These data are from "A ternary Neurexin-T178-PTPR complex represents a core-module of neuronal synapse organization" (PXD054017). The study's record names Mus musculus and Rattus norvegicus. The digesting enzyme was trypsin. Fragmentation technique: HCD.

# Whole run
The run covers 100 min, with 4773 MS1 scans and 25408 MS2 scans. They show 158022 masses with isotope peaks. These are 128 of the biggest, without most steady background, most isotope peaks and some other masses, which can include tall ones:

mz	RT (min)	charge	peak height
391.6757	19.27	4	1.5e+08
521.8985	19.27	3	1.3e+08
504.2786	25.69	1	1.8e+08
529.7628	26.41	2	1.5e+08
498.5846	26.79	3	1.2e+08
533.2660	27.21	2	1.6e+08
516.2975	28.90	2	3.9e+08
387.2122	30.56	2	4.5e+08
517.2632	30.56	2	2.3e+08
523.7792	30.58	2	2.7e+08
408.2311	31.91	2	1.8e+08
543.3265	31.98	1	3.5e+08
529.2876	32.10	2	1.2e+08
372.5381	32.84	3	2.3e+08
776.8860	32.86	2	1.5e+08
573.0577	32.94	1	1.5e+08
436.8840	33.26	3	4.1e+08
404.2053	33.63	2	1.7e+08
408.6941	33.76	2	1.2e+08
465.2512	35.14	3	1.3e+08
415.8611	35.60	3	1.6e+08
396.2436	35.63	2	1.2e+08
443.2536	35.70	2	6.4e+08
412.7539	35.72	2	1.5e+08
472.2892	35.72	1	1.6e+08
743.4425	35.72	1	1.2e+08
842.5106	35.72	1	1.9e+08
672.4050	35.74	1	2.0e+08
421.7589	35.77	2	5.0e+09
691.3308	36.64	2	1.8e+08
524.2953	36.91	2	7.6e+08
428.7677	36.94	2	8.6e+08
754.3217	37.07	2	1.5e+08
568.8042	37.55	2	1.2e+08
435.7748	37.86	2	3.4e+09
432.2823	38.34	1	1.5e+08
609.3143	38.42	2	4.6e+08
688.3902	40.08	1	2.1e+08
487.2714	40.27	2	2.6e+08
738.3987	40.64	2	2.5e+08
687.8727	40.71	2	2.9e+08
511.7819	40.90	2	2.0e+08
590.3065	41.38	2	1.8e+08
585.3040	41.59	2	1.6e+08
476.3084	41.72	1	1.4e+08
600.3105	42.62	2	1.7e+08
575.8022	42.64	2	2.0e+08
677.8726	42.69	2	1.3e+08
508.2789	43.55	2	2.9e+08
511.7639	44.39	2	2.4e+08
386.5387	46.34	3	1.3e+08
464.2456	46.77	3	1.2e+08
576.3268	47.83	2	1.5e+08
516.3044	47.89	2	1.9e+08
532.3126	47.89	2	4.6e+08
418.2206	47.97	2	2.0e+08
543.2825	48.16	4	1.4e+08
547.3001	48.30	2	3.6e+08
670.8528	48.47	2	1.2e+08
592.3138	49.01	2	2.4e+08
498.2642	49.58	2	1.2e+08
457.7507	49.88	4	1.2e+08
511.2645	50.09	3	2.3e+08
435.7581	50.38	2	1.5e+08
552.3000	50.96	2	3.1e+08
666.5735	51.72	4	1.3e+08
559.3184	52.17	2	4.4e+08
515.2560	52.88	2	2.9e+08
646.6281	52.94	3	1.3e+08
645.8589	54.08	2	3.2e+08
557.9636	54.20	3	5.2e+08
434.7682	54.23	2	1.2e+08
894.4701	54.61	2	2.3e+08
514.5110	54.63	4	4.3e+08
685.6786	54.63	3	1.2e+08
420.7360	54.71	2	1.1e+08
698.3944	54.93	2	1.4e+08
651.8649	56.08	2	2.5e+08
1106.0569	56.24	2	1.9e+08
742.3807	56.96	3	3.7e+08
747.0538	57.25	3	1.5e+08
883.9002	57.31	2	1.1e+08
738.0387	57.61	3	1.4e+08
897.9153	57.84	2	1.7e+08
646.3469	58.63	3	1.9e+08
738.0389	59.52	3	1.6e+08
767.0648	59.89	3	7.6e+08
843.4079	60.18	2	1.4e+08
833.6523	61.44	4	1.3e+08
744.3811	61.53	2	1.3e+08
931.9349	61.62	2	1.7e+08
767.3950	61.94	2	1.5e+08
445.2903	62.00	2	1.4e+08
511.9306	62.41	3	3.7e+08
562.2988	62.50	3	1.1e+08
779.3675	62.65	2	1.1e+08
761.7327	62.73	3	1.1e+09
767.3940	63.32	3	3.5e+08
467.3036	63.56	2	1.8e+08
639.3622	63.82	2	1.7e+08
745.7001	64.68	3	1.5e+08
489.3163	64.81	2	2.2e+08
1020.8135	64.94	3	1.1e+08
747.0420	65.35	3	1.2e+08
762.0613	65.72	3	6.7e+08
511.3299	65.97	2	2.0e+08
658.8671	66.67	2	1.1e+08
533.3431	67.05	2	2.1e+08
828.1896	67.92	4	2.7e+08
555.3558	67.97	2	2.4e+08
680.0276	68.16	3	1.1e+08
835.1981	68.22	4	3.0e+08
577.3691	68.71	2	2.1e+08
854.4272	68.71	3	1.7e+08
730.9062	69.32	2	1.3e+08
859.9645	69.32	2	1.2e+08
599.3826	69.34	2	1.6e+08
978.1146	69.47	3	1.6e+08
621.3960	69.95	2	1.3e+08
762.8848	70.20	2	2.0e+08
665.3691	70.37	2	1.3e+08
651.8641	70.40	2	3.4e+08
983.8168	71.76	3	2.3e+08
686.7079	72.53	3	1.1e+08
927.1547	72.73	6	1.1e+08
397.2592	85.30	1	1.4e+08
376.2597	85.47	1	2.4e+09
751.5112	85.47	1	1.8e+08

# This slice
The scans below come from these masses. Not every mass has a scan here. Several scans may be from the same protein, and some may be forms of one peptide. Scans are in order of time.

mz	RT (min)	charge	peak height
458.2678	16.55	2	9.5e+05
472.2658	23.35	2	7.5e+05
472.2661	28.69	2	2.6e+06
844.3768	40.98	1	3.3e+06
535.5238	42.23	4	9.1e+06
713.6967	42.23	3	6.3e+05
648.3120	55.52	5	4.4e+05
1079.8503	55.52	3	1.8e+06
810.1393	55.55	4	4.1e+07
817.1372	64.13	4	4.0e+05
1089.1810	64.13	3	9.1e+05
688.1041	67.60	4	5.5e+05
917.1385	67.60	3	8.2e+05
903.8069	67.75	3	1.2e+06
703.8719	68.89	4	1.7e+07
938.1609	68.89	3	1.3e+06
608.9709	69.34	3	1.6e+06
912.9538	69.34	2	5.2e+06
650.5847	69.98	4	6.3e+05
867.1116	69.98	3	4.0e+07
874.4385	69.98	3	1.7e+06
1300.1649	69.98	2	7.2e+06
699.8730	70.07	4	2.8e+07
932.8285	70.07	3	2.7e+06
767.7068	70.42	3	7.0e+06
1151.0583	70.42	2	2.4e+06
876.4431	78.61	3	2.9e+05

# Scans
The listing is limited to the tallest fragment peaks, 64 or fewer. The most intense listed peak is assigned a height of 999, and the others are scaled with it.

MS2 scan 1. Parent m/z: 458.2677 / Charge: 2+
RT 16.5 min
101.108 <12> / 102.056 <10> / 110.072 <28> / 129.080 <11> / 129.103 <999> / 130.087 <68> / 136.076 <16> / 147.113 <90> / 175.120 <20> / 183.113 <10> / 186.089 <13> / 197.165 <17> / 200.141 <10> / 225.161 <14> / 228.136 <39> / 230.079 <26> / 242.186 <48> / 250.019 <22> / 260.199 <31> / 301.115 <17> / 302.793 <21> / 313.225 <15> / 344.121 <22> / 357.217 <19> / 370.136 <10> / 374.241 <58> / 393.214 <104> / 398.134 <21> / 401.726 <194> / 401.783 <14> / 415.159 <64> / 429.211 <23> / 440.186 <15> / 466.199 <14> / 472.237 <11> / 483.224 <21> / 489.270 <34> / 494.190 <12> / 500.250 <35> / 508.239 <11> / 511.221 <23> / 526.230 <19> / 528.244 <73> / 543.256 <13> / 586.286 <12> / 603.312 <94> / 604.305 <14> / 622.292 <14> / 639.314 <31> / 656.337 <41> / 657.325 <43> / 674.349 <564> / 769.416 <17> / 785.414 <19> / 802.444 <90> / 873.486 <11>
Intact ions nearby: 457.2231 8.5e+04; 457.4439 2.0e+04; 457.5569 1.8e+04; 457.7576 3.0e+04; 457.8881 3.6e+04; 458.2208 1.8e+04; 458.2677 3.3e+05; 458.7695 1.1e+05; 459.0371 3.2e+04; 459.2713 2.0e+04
Identified fragments: y1 (147.113); y2 (260.199); y3 (374.241); y4 (489.270); y5 (603.312); y6 (674.349); y7 (802.444); y7^2 (401.726); b2 (242.186); b3 (313.225); b6 (656.337); b7 (769.416); y1-H2O (129.103); y1-NH3 (130.087); y3-NH3 (357.217); y4-NH3 (472.237); y5-NH3 (586.286); y6-NH3 (657.325); y7-NH3 (785.414); y7-NH3^2 (393.214); b2-NH3 (225.161); b6-NH3 (639.314); int. AN (186.089); int. KA (200.141); int. NL (228.136); int. ND (230.079); int. AND (301.115); int. NDN (344.121); int. ANDN (415.159); int. KAND (429.211); K immonium (101.108)
Suggested sequence: LKANDNLK
Est. probability: 0.99

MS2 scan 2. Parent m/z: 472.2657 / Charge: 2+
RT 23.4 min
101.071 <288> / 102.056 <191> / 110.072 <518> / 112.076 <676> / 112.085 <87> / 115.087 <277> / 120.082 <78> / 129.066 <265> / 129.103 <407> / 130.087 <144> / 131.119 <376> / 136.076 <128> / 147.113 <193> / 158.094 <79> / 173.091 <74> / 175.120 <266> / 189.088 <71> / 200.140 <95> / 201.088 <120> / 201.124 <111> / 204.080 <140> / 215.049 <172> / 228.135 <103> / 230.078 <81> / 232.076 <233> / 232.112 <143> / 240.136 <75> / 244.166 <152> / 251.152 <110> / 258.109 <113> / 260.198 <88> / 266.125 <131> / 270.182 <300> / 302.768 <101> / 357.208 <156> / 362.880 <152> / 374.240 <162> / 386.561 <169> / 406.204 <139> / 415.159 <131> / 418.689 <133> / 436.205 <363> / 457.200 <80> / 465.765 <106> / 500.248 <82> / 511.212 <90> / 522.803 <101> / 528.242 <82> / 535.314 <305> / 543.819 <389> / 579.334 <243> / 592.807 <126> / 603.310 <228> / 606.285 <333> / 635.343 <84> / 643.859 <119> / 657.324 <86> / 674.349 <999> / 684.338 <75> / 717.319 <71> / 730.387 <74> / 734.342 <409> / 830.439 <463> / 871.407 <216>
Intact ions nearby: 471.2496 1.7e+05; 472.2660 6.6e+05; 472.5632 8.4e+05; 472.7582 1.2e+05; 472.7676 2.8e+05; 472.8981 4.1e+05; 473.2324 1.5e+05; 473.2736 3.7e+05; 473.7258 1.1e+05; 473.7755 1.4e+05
Compared with scan 1, the neutral mass is about 28.00 Da heavier. Shared peaks include scan 1's y1, y2, y3, y5 and y6. Moved by the same mass: scan 1's b2 to 270.182, b6 to 684.338, y7 to 830.439.
Identified fragments: y1 (147.113); y2 (260.198); y3 (374.240); y5 (603.310); y6 (674.349); y7 (830.439); b2 (270.182); b4^2 (228.135); b6 (684.338); y1-H2O (129.103); y1-NH3 (130.087); y6-NH3 (657.324); int. ANDN (415.159)
Suggested sequence: LK[+27.9949]ANDNLK
Est. probability: 0.80
Other candidates: [+27.9949]-LKANDNLK (prob. 0.10)
Too few site-determining ions to place the modification firmly.

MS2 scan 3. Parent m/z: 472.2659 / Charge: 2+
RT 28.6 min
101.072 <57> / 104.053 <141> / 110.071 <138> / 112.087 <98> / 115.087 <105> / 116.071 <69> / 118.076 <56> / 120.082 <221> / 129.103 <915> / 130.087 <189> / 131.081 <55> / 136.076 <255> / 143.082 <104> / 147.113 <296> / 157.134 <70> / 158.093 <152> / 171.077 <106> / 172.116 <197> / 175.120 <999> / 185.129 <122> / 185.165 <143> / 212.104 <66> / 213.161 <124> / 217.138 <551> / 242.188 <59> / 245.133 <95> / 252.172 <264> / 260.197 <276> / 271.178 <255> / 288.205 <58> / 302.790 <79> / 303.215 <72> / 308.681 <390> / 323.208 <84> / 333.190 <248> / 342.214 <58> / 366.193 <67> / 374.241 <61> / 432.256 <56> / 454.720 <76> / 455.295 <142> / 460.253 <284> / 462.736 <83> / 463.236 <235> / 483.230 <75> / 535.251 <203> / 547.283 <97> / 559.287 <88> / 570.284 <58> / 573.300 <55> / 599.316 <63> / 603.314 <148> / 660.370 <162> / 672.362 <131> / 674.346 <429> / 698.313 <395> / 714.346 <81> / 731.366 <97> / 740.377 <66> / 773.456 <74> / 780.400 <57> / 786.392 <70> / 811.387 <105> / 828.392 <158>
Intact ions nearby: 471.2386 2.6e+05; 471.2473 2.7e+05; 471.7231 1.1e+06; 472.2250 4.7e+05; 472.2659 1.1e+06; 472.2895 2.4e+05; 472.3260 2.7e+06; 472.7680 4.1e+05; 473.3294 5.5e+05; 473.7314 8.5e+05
Against scan 1, this peptide measures about 28.00 Da heavier. Recurring here: that scan's y1, y2, y3, y5 and y6.
Identified fragments: y1 (147.113); y2 (260.197); y3 (374.241); y4^2 (245.133); y5 (603.314); y6 (674.346); b5 (570.284); y1-H2O (129.103); y1-NH3 (130.087); b2-H2O (252.172); b3-H2O (323.208); b7-NH3 (780.400); a2 (242.188)
Suggested sequence: [+27.9949]-LKANDNLK
Est. probability: 0.90

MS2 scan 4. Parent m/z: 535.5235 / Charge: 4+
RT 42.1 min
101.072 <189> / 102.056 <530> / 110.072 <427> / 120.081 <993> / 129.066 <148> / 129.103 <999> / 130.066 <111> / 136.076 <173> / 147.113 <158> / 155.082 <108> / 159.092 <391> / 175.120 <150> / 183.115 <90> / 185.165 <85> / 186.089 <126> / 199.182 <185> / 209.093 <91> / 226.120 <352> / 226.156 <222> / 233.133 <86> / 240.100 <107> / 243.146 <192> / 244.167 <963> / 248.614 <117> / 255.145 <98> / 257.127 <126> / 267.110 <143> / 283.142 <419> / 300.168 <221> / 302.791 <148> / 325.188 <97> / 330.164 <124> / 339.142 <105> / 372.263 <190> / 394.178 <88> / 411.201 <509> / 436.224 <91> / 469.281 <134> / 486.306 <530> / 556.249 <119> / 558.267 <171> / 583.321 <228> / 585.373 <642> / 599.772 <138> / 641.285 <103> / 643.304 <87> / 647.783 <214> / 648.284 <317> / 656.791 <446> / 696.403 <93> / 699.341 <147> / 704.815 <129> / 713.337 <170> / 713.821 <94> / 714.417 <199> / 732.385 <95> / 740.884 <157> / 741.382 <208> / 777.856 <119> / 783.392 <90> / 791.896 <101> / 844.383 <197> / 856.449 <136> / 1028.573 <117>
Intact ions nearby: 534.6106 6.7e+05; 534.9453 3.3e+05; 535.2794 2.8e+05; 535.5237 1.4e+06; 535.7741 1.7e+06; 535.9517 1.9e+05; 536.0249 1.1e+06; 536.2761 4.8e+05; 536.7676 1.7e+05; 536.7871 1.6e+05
Identified fragments: y1 (147.113); y2 (244.167); y3 (372.263); y4 (486.306); y5 (585.373); y6 (714.417); y9 (1028.573); y10^2 (583.321); y12^2 (740.884); b2 (155.082); b3 (283.142); b4 (411.201); b5 (558.267); b9^2 (556.249); b10^2 (599.772); b11^2 (656.791); b12^2 (713.337); b13^2 (777.856); y1-H2O (129.103); y2-H2O (226.156); y4-NH3 (469.281); y6-H2O (696.403); b4-NH3 (394.178); b11-H2O^2 (647.783); b11-NH3^2 (648.284); b12-NH3^2 (704.815); a3 (255.145); int. GQ (186.089); int. NK (243.146); int. QQ (257.127); int. EH (267.110); int. HSN (339.142); Q immonium (101.072); E immonium (102.056); H immonium (110.072); F immonium (120.081); W immonium (159.092); y12^2 isotope (741.382)
Suggested sequence: PGQQFTWEHSNLEVNKPK
Est. probability: 0.99

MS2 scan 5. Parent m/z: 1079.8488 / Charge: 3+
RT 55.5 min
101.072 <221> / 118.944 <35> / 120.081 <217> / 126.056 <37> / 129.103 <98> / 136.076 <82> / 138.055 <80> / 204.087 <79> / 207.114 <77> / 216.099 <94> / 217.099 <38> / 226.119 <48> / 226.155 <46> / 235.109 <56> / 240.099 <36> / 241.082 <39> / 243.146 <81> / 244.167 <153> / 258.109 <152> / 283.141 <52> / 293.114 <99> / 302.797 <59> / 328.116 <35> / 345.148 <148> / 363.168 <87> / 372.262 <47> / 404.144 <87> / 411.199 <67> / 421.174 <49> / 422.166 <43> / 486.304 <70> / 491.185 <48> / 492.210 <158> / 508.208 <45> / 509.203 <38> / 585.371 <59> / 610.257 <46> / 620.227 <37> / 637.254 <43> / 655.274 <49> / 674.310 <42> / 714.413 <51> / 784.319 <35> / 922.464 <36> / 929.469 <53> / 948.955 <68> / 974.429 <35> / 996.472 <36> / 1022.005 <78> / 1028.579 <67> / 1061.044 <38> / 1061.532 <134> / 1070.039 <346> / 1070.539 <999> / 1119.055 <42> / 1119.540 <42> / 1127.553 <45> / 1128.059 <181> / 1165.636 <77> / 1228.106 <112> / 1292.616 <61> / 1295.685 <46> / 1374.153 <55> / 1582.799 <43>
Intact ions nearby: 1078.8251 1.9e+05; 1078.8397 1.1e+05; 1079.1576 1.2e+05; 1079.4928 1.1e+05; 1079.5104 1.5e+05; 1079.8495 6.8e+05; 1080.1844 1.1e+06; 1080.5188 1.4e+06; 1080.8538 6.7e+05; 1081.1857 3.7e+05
Against scan 4, the neutral mass is about 1098.46 Da heavier. Shared peaks include that scan's y2, y3, y4, y5, y6 and y9.
Identified fragments: y2 (244.167); y3 (372.262); y4 (486.304); y5 (585.371); y6 (714.413); y9 (1028.579); y10 (1165.636); y18^2 (1070.039); y19^2 (1127.553); b2 (235.109); b3 (363.168); b4 (492.210); b5 (655.274); b6 (784.319); y1-H2O (129.103); y2-H2O (226.155); y18-NH3^2 (1061.532); b2-H2O (217.099); a2 (207.114); int. PGQ (283.141); int. PGQQ (411.199); int. QEY (421.174); int. SQEY (508.208); Q immonium (101.072); F immonium (120.081); Y immonium (136.076)
Suggested sequence: FSQEYESIDPGQQFTWEHSNLEVNKPK
Est. probability: 0.99

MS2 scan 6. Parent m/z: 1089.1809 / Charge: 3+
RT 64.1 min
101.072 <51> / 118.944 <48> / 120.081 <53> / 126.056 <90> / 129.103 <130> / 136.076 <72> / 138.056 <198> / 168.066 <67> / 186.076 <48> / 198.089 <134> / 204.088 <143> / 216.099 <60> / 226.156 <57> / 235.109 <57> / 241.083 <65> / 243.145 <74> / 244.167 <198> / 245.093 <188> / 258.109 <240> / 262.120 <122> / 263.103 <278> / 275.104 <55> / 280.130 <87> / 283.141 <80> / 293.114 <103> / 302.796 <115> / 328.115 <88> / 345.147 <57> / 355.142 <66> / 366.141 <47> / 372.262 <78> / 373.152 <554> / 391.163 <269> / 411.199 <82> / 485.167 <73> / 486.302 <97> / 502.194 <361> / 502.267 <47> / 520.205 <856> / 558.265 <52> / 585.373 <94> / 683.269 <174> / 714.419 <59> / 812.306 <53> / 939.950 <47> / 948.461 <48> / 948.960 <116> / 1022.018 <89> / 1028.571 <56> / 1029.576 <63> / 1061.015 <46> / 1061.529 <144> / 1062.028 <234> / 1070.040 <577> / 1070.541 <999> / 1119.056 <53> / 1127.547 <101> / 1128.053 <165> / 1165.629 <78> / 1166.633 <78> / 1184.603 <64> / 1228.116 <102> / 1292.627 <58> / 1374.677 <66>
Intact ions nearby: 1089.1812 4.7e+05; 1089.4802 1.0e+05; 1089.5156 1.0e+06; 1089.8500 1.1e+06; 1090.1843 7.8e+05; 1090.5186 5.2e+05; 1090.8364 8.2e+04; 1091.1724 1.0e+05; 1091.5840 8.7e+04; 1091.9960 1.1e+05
Against scan 5, this peptide measures about 28.00 Da heavier. The peaks in common include that scan's y3, y4, y5, y6, y9, y10, y18^2 and y19^2. Shifted by that mass: scan 5's b2 to 263.103, b3 to 391.163, b4 to 520.205, b5 to 683.269, b6 to 812.306.
Identified fragments: y2 (244.167); y3 (372.262); y4 (486.302); y5 (585.373); y6 (714.419); y9 (1028.571); y10 (1165.629); y18^2 (1070.040); y19^2 (1127.547); b2 (263.103); b3 (391.163); b4 (520.205); b5 (683.269); b6 (812.306); y1-H2O (129.103); y2-H2O (226.156); y18-H2O^2 (1061.015); y18-NH3^2 (1061.529); y19-NH3^2 (1119.056); b2-H2O (245.093); b3-H2O (373.152); b4-H2O (502.194); a2 (235.109); int. SQ-H2O (198.089); int. SQ (216.099); int. NK (243.145); int. QE (258.109); int. EY-H2O (275.104); int. PGQ (283.141); int. EY (293.114); int. PGQQ (411.199); int. PGQQF (558.265); Q immonium (101.072); F immonium (120.081); Y immonium (136.076); y9 isotope (1029.576); y18-NH3^2 isotope (1062.028); y18^2 isotope (1070.541); y19^2 isotope (1128.053); y10 isotope (1166.633)
Suggested sequence: [+27.9949]-FSQEYESIDPGQQFTWEHSNLEVNKPK
Est. probability: 0.90

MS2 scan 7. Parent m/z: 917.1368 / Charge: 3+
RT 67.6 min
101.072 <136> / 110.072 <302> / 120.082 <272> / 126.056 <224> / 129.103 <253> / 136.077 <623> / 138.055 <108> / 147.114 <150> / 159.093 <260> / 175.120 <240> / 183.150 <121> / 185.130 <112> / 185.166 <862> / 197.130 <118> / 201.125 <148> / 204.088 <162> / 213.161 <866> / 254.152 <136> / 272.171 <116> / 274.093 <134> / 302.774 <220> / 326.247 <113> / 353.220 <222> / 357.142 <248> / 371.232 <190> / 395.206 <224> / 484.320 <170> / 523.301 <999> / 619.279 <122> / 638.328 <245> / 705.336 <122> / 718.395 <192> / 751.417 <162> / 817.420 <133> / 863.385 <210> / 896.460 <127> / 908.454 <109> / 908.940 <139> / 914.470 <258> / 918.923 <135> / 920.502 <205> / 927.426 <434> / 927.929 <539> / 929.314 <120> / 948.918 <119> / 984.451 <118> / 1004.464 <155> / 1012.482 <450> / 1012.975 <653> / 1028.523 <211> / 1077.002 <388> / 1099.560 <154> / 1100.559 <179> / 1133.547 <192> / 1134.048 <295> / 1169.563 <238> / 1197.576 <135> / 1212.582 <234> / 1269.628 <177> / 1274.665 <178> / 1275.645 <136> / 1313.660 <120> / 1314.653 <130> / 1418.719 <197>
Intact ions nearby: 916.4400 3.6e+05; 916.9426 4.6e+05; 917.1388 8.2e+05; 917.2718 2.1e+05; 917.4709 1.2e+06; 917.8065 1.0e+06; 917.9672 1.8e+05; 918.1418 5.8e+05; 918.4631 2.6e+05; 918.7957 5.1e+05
Identified fragments: y1 (147.114); y4 (523.301); y5 (638.328); y6 (751.417); y7 (914.470); y8 (1028.523); y9 (1099.560); y16^2 (927.426); y18^2 (1012.482); y19^2 (1077.002); y20^2 (1133.547); y22^2 (1212.582); b2 (213.161); b3 (326.247); b5 (484.320); b13 (1274.665); y1-H2O (129.103); y7-H2O (896.460); y16-NH3^2 (918.923); a2 (185.166); int. AI (185.130); int. LS (201.125); Y immonium (136.077); y16^2 isotope (927.929); y18^2 isotope (1012.975); y9 isotope (1100.559); y20^2 isotope (1134.048)
Suggested sequence: VLLSAIEGIPGSDYVNANYIDGYRK and a sodium ion in place of a proton (+21.982 Da), position not fixed by the fragments
Est. probability: 0.90

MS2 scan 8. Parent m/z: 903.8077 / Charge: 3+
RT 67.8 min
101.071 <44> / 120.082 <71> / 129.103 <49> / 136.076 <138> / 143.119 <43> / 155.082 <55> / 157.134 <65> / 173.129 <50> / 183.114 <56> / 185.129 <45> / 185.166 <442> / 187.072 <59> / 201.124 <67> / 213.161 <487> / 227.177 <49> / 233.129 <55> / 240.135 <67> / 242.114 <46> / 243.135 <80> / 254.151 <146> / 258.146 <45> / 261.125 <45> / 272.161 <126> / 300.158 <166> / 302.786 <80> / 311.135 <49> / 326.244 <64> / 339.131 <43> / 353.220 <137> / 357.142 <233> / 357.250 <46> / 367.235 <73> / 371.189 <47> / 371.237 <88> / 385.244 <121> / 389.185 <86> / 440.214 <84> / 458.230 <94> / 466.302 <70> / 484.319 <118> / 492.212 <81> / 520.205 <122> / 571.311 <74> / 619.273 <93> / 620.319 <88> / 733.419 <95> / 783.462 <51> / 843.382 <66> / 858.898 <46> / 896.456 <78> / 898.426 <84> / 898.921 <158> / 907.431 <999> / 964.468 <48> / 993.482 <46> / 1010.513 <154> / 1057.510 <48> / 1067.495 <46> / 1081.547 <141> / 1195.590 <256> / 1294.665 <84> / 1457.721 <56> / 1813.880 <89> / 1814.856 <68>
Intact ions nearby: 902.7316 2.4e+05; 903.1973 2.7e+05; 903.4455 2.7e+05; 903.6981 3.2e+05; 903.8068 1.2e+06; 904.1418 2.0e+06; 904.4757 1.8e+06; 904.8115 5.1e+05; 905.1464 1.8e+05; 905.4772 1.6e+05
Relative to scan 7, this peptide measures about 39.99 Da lighter. Shared peaks include that scan's b2, b3 and b5. Shifted by that mass, divided by the ion's charge: that scan's y16^2 to 907.431.
Identified fragments: y5 (620.319); y7 (896.456); y8 (1010.513); y9 (1081.547); y10 (1195.590); y11 (1294.665); y12 (1457.721); y15^2 (858.898); y16 (1813.880); y16^2 (907.431); b2 (213.161); b3 (326.244); b5 (484.319); b8 (783.462); y1-H2O (129.103); y8-NH3 (993.482); y16-H2O^2 (898.426); y16-NH3^2 (898.921); b5-H2O (466.302); a2 (185.166); int. PG (155.082); int. AI-CO (157.134); int. LS-CO (173.129); int. LS-H2O (183.114); int. AI (185.129); int. EG (187.072); int. LS (201.124); int. LL (227.177); int. PGS (242.114); int. IE (243.135); int. LSA-H2O (254.151); int. LSA (272.161); int. IEG (300.158); int. PGSD (357.142); int. LLSA (385.244); int. DYVN (492.212); int. PGSDY (520.205); int. PGSDYV (619.273); Y immonium (136.076)
Suggested sequence: VLLSAIEGIPGSDYVNANYID[-18.0106]GYRK
Est. probability: 0.80

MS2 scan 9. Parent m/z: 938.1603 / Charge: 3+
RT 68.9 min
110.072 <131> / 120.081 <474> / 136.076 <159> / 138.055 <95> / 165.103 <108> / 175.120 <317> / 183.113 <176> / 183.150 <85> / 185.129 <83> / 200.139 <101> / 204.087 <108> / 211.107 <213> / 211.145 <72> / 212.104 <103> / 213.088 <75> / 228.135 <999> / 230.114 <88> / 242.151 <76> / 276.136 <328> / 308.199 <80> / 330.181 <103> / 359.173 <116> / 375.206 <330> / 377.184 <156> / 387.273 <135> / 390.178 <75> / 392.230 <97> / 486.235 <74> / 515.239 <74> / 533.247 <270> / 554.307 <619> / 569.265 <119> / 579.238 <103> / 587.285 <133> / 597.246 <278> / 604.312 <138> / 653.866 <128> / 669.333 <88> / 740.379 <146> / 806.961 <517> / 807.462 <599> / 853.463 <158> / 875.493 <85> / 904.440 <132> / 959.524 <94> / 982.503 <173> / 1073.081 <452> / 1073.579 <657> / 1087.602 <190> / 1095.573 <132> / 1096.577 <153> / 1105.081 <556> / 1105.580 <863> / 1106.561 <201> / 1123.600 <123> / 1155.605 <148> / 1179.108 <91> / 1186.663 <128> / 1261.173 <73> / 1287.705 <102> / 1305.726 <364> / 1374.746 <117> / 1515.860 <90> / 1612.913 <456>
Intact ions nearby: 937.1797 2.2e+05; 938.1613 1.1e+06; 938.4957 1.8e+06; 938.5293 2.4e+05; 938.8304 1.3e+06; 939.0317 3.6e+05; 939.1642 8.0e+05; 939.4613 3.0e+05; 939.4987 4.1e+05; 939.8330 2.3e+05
Identified fragments: y1 (175.120); y4 (554.307); y5 (669.333); y6 (740.379); y7 (853.463); y8 (982.503); y11 (1305.726); y13 (1515.860); y14 (1612.913); y14^2 (806.961); y15^2 (875.493); y20^2 (1105.081); y21^2 (1155.605); b2 (228.135); b3 (375.206); b5 (604.312); y11-H2O (1287.705); y20-CH4SO^2 (1073.081); y20-NH3^2 (1096.577); y21-CH4SO^2 (1123.600); b2-NH3 (211.107); b4-NH3 (486.235); b5-NH3 (587.285); a2 (200.139); int. PI-CO (183.150); int. LA (185.129); int. PI (211.145); int. QT-H2O (212.104); int. QT (230.114); int. FQ (276.136); int. PPI (308.199); int. FQT-H2O (359.173); int. FQT (377.184); int. NFQ (390.178); int. PGM[+15.9949]ASH (597.246); H immonium (110.072); F immonium (120.081); y14^2 isotope (807.462); y20-CH4SO^2 isotope (1073.579); y20^2 isotope (1105.580)
Suggested sequence: LNFQTPGM[+15.9949]ASHPPIPILELADHIER
Est. probability: 0.99

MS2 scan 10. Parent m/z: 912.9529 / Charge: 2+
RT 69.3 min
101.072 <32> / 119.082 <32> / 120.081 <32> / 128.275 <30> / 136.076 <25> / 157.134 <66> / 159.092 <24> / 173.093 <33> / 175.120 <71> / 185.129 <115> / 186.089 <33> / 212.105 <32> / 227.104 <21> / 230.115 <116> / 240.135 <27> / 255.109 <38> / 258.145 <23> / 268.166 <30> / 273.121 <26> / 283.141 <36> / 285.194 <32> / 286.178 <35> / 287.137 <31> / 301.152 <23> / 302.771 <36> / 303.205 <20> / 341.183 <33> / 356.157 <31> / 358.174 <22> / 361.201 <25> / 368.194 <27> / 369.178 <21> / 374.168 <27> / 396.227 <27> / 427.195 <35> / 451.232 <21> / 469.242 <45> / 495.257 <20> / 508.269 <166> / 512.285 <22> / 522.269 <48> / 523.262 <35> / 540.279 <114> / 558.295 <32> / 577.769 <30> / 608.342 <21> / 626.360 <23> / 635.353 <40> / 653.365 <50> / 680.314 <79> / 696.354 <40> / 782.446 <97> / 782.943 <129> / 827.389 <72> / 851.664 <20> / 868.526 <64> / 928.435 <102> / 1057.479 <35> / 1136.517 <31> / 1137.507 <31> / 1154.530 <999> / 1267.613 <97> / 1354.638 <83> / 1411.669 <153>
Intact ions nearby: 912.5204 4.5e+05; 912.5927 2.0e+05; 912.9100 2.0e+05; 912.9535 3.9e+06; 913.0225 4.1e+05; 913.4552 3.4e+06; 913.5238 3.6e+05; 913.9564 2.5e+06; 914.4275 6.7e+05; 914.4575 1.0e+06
Identified fragments: y1 (175.120); y2 (361.201); y3 (508.269); y5 (680.314); y6 (827.389); y7 (928.435); y8 (1057.479); y9 (1154.530); y9^2 (577.769); y10 (1267.613); y11 (1354.638); y12 (1411.669); b2 (185.129); b3 (286.178); b6 (558.295); y9-H2O (1136.517); y9-NH3 (1137.507); b3-H2O (268.166); b4-H2O (396.227); b6-H2O (540.279); b7-H2O (653.365); a2 (157.134); int. AT (173.093); int. QG (186.089); int. TQ-H2O (212.105); int. PE (227.104); int. TQ (230.115); int. GSL-H2O (240.135); int. QGS-H2O (255.109); int. GSL (258.145); int. QGS (273.121); int. ATQ-H2O (283.141); int. TQG (287.137); int. ATQ (301.152); int. ATQG (358.174); int. TQGS (374.168); Q immonium (101.072); F immonium (120.081); W immonium (159.092)
Suggested sequence: IATQGSLPETFGDFWR
Est. probability: 0.99

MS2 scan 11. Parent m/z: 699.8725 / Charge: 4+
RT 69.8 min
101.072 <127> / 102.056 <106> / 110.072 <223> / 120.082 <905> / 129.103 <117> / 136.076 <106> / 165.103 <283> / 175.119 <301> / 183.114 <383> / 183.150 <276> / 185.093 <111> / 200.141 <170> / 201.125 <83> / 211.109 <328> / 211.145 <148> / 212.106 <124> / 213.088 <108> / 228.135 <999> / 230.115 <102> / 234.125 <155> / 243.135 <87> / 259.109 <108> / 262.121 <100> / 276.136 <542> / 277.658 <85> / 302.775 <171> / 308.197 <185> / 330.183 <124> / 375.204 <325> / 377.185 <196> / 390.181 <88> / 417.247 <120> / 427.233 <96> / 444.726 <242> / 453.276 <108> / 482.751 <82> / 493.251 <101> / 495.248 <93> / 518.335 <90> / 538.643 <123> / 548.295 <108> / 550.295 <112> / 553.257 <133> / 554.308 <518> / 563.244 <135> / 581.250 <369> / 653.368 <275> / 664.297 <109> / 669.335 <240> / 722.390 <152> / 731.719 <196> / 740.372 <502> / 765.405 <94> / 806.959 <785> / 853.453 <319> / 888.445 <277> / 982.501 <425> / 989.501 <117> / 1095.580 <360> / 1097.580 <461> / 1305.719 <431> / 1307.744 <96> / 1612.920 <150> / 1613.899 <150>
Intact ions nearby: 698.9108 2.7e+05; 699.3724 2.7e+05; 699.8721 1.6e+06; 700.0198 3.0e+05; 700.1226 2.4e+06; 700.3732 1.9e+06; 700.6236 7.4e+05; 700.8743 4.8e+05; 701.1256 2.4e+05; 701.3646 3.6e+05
Relative to scan 9, this peptide measures about 16.00 Da lighter. Shared peaks include that scan's y4, y5, y6, y7, y8, y11, y14 and y14^2.
Identified fragments: y1 (175.119); y3 (417.247); y4 (554.308); y4^2 (277.658); y5 (669.335); y6 (740.372); y7 (853.453); y7^2 (427.233); y8 (982.501); y9 (1095.580); y9^2 (548.295); y11 (1305.719); y11^2 (653.368); y14 (1612.920); y14^2 (806.959); y20^3 (731.719); y21^3 (765.405); b2 (228.135); b3 (375.204); y8-H2O^2 (482.751); b2-NH3 (211.109); a2 (200.141); int. PI-CO (183.150); int. PI (211.145); int. QT (230.115); int. NF-CO (234.125); int. LE (243.135); int. NF (262.121); int. FQ (276.136); int. PPI (308.197); int. FQT (377.185); int. NFQ (390.181); int. PILE (453.276); int. PPIPI (518.335); int. PGMASH (581.250); Q immonium (101.072); E immonium (102.056); H immonium (110.072); F immonium (120.082)
Suggested sequence: LNFQTPGMASHPPIPILELADHIER
Est. probability: 0.99

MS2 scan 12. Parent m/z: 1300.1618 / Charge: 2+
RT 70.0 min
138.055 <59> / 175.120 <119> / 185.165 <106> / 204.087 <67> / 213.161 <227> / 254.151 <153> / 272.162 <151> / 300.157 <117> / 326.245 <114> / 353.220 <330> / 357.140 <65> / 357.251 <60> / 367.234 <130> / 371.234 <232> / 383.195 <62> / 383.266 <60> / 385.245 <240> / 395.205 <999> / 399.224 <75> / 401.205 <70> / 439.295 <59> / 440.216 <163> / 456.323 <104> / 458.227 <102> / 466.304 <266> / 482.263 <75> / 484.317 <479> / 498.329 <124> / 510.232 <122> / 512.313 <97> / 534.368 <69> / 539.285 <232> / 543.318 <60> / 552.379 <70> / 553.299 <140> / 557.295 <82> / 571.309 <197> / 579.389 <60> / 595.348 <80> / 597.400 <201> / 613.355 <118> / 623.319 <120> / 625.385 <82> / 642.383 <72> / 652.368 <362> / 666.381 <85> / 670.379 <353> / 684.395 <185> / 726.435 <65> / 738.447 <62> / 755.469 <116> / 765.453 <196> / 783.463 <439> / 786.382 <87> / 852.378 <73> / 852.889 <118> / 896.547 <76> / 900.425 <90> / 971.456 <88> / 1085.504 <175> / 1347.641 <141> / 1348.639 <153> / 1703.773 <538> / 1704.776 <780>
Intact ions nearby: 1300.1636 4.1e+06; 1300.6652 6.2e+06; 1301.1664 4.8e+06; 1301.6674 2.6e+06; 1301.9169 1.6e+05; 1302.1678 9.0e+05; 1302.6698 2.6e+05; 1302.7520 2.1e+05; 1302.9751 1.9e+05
Relative to scan 7, this peptide measures about 150.08 Da lighter. Recurring here: scan 7's b2, b3 and b5.
Identified fragments: y1 (175.120); y3 (395.205); y4 (510.232); y5 (623.319); y6 (786.382); y7 (900.425); y8 (971.456); y9 (1085.504); y11 (1347.641); y15 (1703.773); b2 (213.161); b3 (326.245); b5 (484.317); b6 (597.400); b8 (783.463); b9 (896.547); b5-H2O (466.304); b6-H2O (579.389); b8-H2O (765.453); a2 (185.165); a5 (456.323); a8 (755.469); int. LSA-H2O (254.151); int. LSA (272.162); int. IEG (300.157); int. PGSD (357.140); int. LLSA (385.245); int. SAIE (401.205); y11 isotope (1348.639); y15 isotope (1704.776)
Suggested sequence: VLLSAIEGIPGSDYVNANYIDGYR
Est. probability: 0.99

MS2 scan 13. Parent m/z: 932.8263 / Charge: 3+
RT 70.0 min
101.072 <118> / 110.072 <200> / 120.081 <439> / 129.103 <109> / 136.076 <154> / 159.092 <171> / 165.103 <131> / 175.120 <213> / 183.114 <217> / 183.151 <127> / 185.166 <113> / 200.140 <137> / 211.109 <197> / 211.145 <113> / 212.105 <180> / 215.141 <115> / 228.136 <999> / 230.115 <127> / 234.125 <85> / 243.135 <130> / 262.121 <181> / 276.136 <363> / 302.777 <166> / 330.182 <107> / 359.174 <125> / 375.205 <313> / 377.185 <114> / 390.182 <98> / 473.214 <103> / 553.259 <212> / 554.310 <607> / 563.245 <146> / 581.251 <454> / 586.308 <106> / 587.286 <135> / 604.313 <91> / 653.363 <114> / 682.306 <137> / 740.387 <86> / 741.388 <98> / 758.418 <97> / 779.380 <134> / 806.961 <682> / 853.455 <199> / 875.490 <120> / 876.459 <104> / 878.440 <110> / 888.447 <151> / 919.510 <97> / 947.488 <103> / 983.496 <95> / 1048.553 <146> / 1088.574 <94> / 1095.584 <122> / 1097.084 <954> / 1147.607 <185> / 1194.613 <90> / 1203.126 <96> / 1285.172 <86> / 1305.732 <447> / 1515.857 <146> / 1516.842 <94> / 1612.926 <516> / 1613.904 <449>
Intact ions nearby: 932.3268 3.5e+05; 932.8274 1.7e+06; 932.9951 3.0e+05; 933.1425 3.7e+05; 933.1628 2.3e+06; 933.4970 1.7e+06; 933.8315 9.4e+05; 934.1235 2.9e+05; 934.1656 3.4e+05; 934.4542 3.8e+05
The same neutral mass as scan 11, at another charge and at about the same time. Recurring here: that scan's y1, y4, y7, y9, y11, y11^2, y14 and y14^2.
Identified fragments: y1 (175.120); y4 (554.310); y7 (853.455); y9 (1095.584); y11 (1305.732); y11^2 (653.363); y13 (1515.857); y14 (1612.926); y14^2 (806.961); y15^2 (875.490); y19^2 (1048.553); y20^2 (1097.084); y21^2 (1147.607); y23^2 (1285.172); b2 (228.136); b3 (375.205); b5 (604.313); y20-NH3^2 (1088.574); y22-NH3^2 (1203.126); b2-NH3 (211.109); b5-NH3 (587.286); a2 (200.140); int. PI-CO (183.151); int. PI (211.145); int. QT-H2O (212.105); int. LE-CO (215.141); int. QT (230.115); int. NF-CO (234.125); int. LE (243.135); int. NF (262.121); int. FQ (276.136); int. FQT-H2O (359.174); int. FQT (377.185); int. NFQ (390.182); int. PGMASH (581.251); Q immonium (101.072); H immonium (110.072); F immonium (120.081)
Suggested sequence: LNFQTPGMASHPPIPILELADHIER
Est. probability: 0.99

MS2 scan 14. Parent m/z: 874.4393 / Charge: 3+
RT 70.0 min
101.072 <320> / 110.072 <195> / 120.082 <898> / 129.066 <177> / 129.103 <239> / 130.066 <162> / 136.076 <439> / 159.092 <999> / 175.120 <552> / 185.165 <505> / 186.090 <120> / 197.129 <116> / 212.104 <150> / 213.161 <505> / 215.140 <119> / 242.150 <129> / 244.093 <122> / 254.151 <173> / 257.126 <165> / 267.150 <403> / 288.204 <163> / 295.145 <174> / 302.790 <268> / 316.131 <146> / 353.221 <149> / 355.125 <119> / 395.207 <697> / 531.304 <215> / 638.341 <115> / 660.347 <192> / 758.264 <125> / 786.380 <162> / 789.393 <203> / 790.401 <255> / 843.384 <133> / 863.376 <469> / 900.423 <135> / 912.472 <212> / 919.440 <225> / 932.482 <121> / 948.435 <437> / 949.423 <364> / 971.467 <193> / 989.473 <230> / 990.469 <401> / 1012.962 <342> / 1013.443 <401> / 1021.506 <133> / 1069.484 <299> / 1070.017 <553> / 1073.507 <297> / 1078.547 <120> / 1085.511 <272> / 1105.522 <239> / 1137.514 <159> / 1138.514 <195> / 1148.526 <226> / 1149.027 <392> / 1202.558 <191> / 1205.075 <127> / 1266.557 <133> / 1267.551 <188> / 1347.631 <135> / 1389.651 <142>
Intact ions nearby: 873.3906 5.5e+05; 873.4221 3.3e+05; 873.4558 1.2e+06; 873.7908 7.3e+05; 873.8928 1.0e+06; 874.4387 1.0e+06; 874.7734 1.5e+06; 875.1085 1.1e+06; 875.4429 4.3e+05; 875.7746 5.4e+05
Relative to scan 12, this peptide measures about 21.99 Da heavier. Recurring here: scan 12's b2, y1, y3, y6, y7, y8, y9 and y11.
Identified fragments: y1 (175.120); y3 (395.207); y6 (786.380); y7 (900.423); y8 (971.467); y9 (1085.511); y11 (1347.631); y15^2 (863.376); y17^2 (948.435); y18^2 (1012.962); y19^2 (1069.484); y21^2 (1148.526); y22^2 (1205.075); b2 (213.161); a2 (185.165); Y immonium (136.076); y21^2 isotope (1149.027)
Suggested sequence: VLLSAIEGIPGSDYVNANYIDGYR + a sodium ion in place of a proton (+21.982 Da) (site open)
Est. probability: 0.90

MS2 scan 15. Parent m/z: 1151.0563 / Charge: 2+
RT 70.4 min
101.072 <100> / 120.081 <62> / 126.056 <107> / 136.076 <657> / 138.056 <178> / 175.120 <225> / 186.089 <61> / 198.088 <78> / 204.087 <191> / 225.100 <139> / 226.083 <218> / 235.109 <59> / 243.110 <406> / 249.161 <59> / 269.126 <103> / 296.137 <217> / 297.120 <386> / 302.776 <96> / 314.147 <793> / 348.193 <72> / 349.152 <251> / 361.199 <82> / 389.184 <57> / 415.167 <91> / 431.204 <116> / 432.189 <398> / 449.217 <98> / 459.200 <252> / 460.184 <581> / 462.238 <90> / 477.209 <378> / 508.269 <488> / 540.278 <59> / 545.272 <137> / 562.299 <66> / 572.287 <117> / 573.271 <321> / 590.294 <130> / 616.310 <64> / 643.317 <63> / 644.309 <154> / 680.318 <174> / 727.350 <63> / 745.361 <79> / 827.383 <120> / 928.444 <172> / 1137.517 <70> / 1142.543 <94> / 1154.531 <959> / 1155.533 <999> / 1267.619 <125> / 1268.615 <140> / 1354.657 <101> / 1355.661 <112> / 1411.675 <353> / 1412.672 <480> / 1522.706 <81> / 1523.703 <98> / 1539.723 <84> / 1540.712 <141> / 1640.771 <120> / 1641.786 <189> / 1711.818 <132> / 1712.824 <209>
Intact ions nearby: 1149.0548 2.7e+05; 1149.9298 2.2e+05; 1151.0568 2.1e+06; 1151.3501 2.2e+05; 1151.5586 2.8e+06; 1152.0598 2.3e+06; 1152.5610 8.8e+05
Compared with scan 10, the neutral mass is about 476.21 Da heavier. Shared peaks include scan 10's y3, y5, y6, y7, y9, y10, y11 and y12.
Identified fragments: y1 (175.120); y2 (361.199); y3 (508.269); y5 (680.318); y6 (827.383); y7 (928.444); y9 (1154.531); y10 (1267.619); y11 (1354.657); y12 (1411.675); y13 (1539.723); y14 (1640.771); y15 (1711.818); b2 (243.110); b3 (314.147); b4 (477.209); b5 (590.294); y9-NH3 (1137.517); y13-NH3 (1522.706); b2-H2O (225.100); b2-NH3 (226.083); b3-H2O (296.137); b3-NH3 (297.120); b4-H2O (459.200); b4-NH3 (460.184); b5-H2O (572.287); b5-NH3 (573.271); b6-H2O (643.317); b6-NH3 (644.309); b7-NH3 (745.361); b13-H2O (1355.661); a1 (101.072); a4 (449.217); a5 (562.299); precursor-NH3^2 (1142.543); int. NA (186.089); int. AY (235.109); int. AYI (348.193); int. NAY (349.152); int. NAYI (462.238); F immonium (120.081); Y immonium (136.076); y9 isotope (1155.533); y10 isotope (1268.615); y12 isotope (1412.672); y13-NH3 isotope (1523.703); y14 isotope (1641.786); y15 isotope (1712.824)
Suggested sequence: QNAYIATQGSLPETFGDFWR
Est. probability: 0.99

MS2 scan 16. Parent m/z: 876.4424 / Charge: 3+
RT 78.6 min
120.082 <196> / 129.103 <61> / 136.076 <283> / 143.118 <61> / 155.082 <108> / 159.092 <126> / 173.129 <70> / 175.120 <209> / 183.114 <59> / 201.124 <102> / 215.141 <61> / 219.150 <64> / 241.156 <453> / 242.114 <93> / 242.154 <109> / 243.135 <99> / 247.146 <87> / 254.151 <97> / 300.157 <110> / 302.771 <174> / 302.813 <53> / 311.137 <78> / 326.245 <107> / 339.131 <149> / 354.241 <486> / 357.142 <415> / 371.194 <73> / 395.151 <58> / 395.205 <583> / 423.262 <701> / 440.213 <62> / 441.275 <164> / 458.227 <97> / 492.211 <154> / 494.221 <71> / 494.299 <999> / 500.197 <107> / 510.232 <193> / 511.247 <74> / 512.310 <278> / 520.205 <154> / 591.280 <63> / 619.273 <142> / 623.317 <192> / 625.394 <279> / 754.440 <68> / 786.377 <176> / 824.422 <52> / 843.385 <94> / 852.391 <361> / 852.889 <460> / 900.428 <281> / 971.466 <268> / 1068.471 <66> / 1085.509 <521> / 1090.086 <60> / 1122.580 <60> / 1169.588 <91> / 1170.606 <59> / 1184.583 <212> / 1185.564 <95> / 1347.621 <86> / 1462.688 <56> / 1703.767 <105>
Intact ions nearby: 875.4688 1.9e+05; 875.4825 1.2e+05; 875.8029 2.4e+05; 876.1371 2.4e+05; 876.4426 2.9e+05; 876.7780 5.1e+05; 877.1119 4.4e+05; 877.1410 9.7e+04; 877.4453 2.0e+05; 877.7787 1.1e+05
Against scan 12, this peptide measures about 28.00 Da heavier. Shared peaks include scan 12's y3, y4, y5, y6, y7, y8, y9 and y15. Moved by the same mass: scan 12's b2 to 241.156, b3 to 354.241, b5 to 512.310, b6 to 625.394.
Identified fragments: y1 (175.120); y3 (395.205); y4 (510.232); y5 (623.317); y6 (786.377); y7 (900.428); y8 (971.466); y9 (1085.509); y10 (1184.583); y12 (1462.688); y15 (1703.767); y15^2 (852.391); b2 (241.156); b3 (354.241); b4 (441.275); b5 (512.310); b6 (625.394); b7 (754.440); y9-NH3 (1068.471); y15-H2O^2 (843.385); y22-NH3^2 (1185.564); b4-H2O (423.262); b5-H2O (494.299); a3 (326.245); int. PG (155.082); int. LS-CO (173.129); int. LS-H2O (183.114); int. LS (201.124); int. IE-CO (215.141); int. PGS (242.114); int. IE (243.135); int. IEG (300.157); int. PGSD (357.142); int. AIEG (371.194); int. DYVN (492.211); int. PGSDY (520.205); int. PGSDYV (619.273); Y immonium (136.076); y15^2 isotope (852.889)
Suggested sequence: [+27.9949]-VLLSAIEGIPGSDYVNANYIDGYR
Est. probability: 0.90

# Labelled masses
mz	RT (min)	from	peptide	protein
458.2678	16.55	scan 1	LKANDNLK	Ptprd
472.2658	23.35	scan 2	LK[+27.9949]ANDNLK (site uncertain)	Ptprd
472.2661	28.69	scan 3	[+27.9949]-LKANDNLK	Ptprd
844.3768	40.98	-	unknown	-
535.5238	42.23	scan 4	PGQQFTWEHSNLEVNKPK	Ptprd
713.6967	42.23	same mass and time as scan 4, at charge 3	PGQQFTWEHSNLEVNKPK	Ptprd
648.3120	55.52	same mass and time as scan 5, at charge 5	FSQEYESIDPGQQFTWEHSNLEVNKPK	Ptprd
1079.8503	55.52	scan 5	FSQEYESIDPGQQFTWEHSNLEVNKPK	Ptprd
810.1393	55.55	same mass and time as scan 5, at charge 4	FSQEYESIDPGQQFTWEHSNLEVNKPK	Ptprd
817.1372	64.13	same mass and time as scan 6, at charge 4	[+27.9949]-FSQEYESIDPGQQFTWEHSNLEVNKPK	Ptprd
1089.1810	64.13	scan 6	[+27.9949]-FSQEYESIDPGQQFTWEHSNLEVNKPK	Ptprd
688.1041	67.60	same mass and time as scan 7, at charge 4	VLLSAIEGIPGSDYVNANYIDGYRK, carrying a sodium ion in place of a proton (+21.982 Da) at an undetermined site	Ptprd
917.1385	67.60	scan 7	VLLSAIEGIPGSDYVNANYIDGYRK with a sodium ion in place of a proton (+21.982 Da); the site is not settled	Ptprd
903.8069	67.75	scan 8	VLLSAIEGIPGSDYVNANYID[-18.0106]GYRK (uncertain)	Ptprd, if the peptide is right
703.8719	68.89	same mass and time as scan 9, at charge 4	LNFQTPGM[+15.9949]ASHPPIPILELADHIER	Ptprd
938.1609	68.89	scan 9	LNFQTPGM[+15.9949]ASHPPIPILELADHIER	Ptprd
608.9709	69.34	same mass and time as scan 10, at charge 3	IATQGSLPETFGDFWR	Ptprd
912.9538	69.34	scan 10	IATQGSLPETFGDFWR	Ptprd
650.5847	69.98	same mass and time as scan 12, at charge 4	VLLSAIEGIPGSDYVNANYIDGYR	Ptprd
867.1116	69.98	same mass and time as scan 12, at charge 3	VLLSAIEGIPGSDYVNANYIDGYR	Ptprd
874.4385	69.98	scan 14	VLLSAIEGIPGSDYVNANYIDGYR and a sodium ion in place of a proton (+21.982 Da), position not fixed by the fragments	Ptprd
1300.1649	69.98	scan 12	VLLSAIEGIPGSDYVNANYIDGYR	Ptprd
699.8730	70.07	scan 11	LNFQTPGMASHPPIPILELADHIER	Ptprd
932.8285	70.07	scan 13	LNFQTPGMASHPPIPILELADHIER	Ptprd
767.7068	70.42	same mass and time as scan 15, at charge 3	QNAYIATQGSLPETFGDFWR	Ptprd
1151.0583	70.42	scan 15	QNAYIATQGSLPETFGDFWR	Ptprd
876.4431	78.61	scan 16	[+27.9949]-VLLSAIEGIPGSDYVNANYIDGYR	Ptprd

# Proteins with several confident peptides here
- Scans 1, 2, 3, 4, 5, 6, 7, 9, 10, 11, 12, 13, 14, 15 and 16: 8 peptides of Receptor-type tyrosine-protein phosphatase delta (Ptprd, Q64487, Mus musculus). These scans cover residues 1324-1383 and 1397-1441 of its 1912 residues. Scan 8 may belong here too.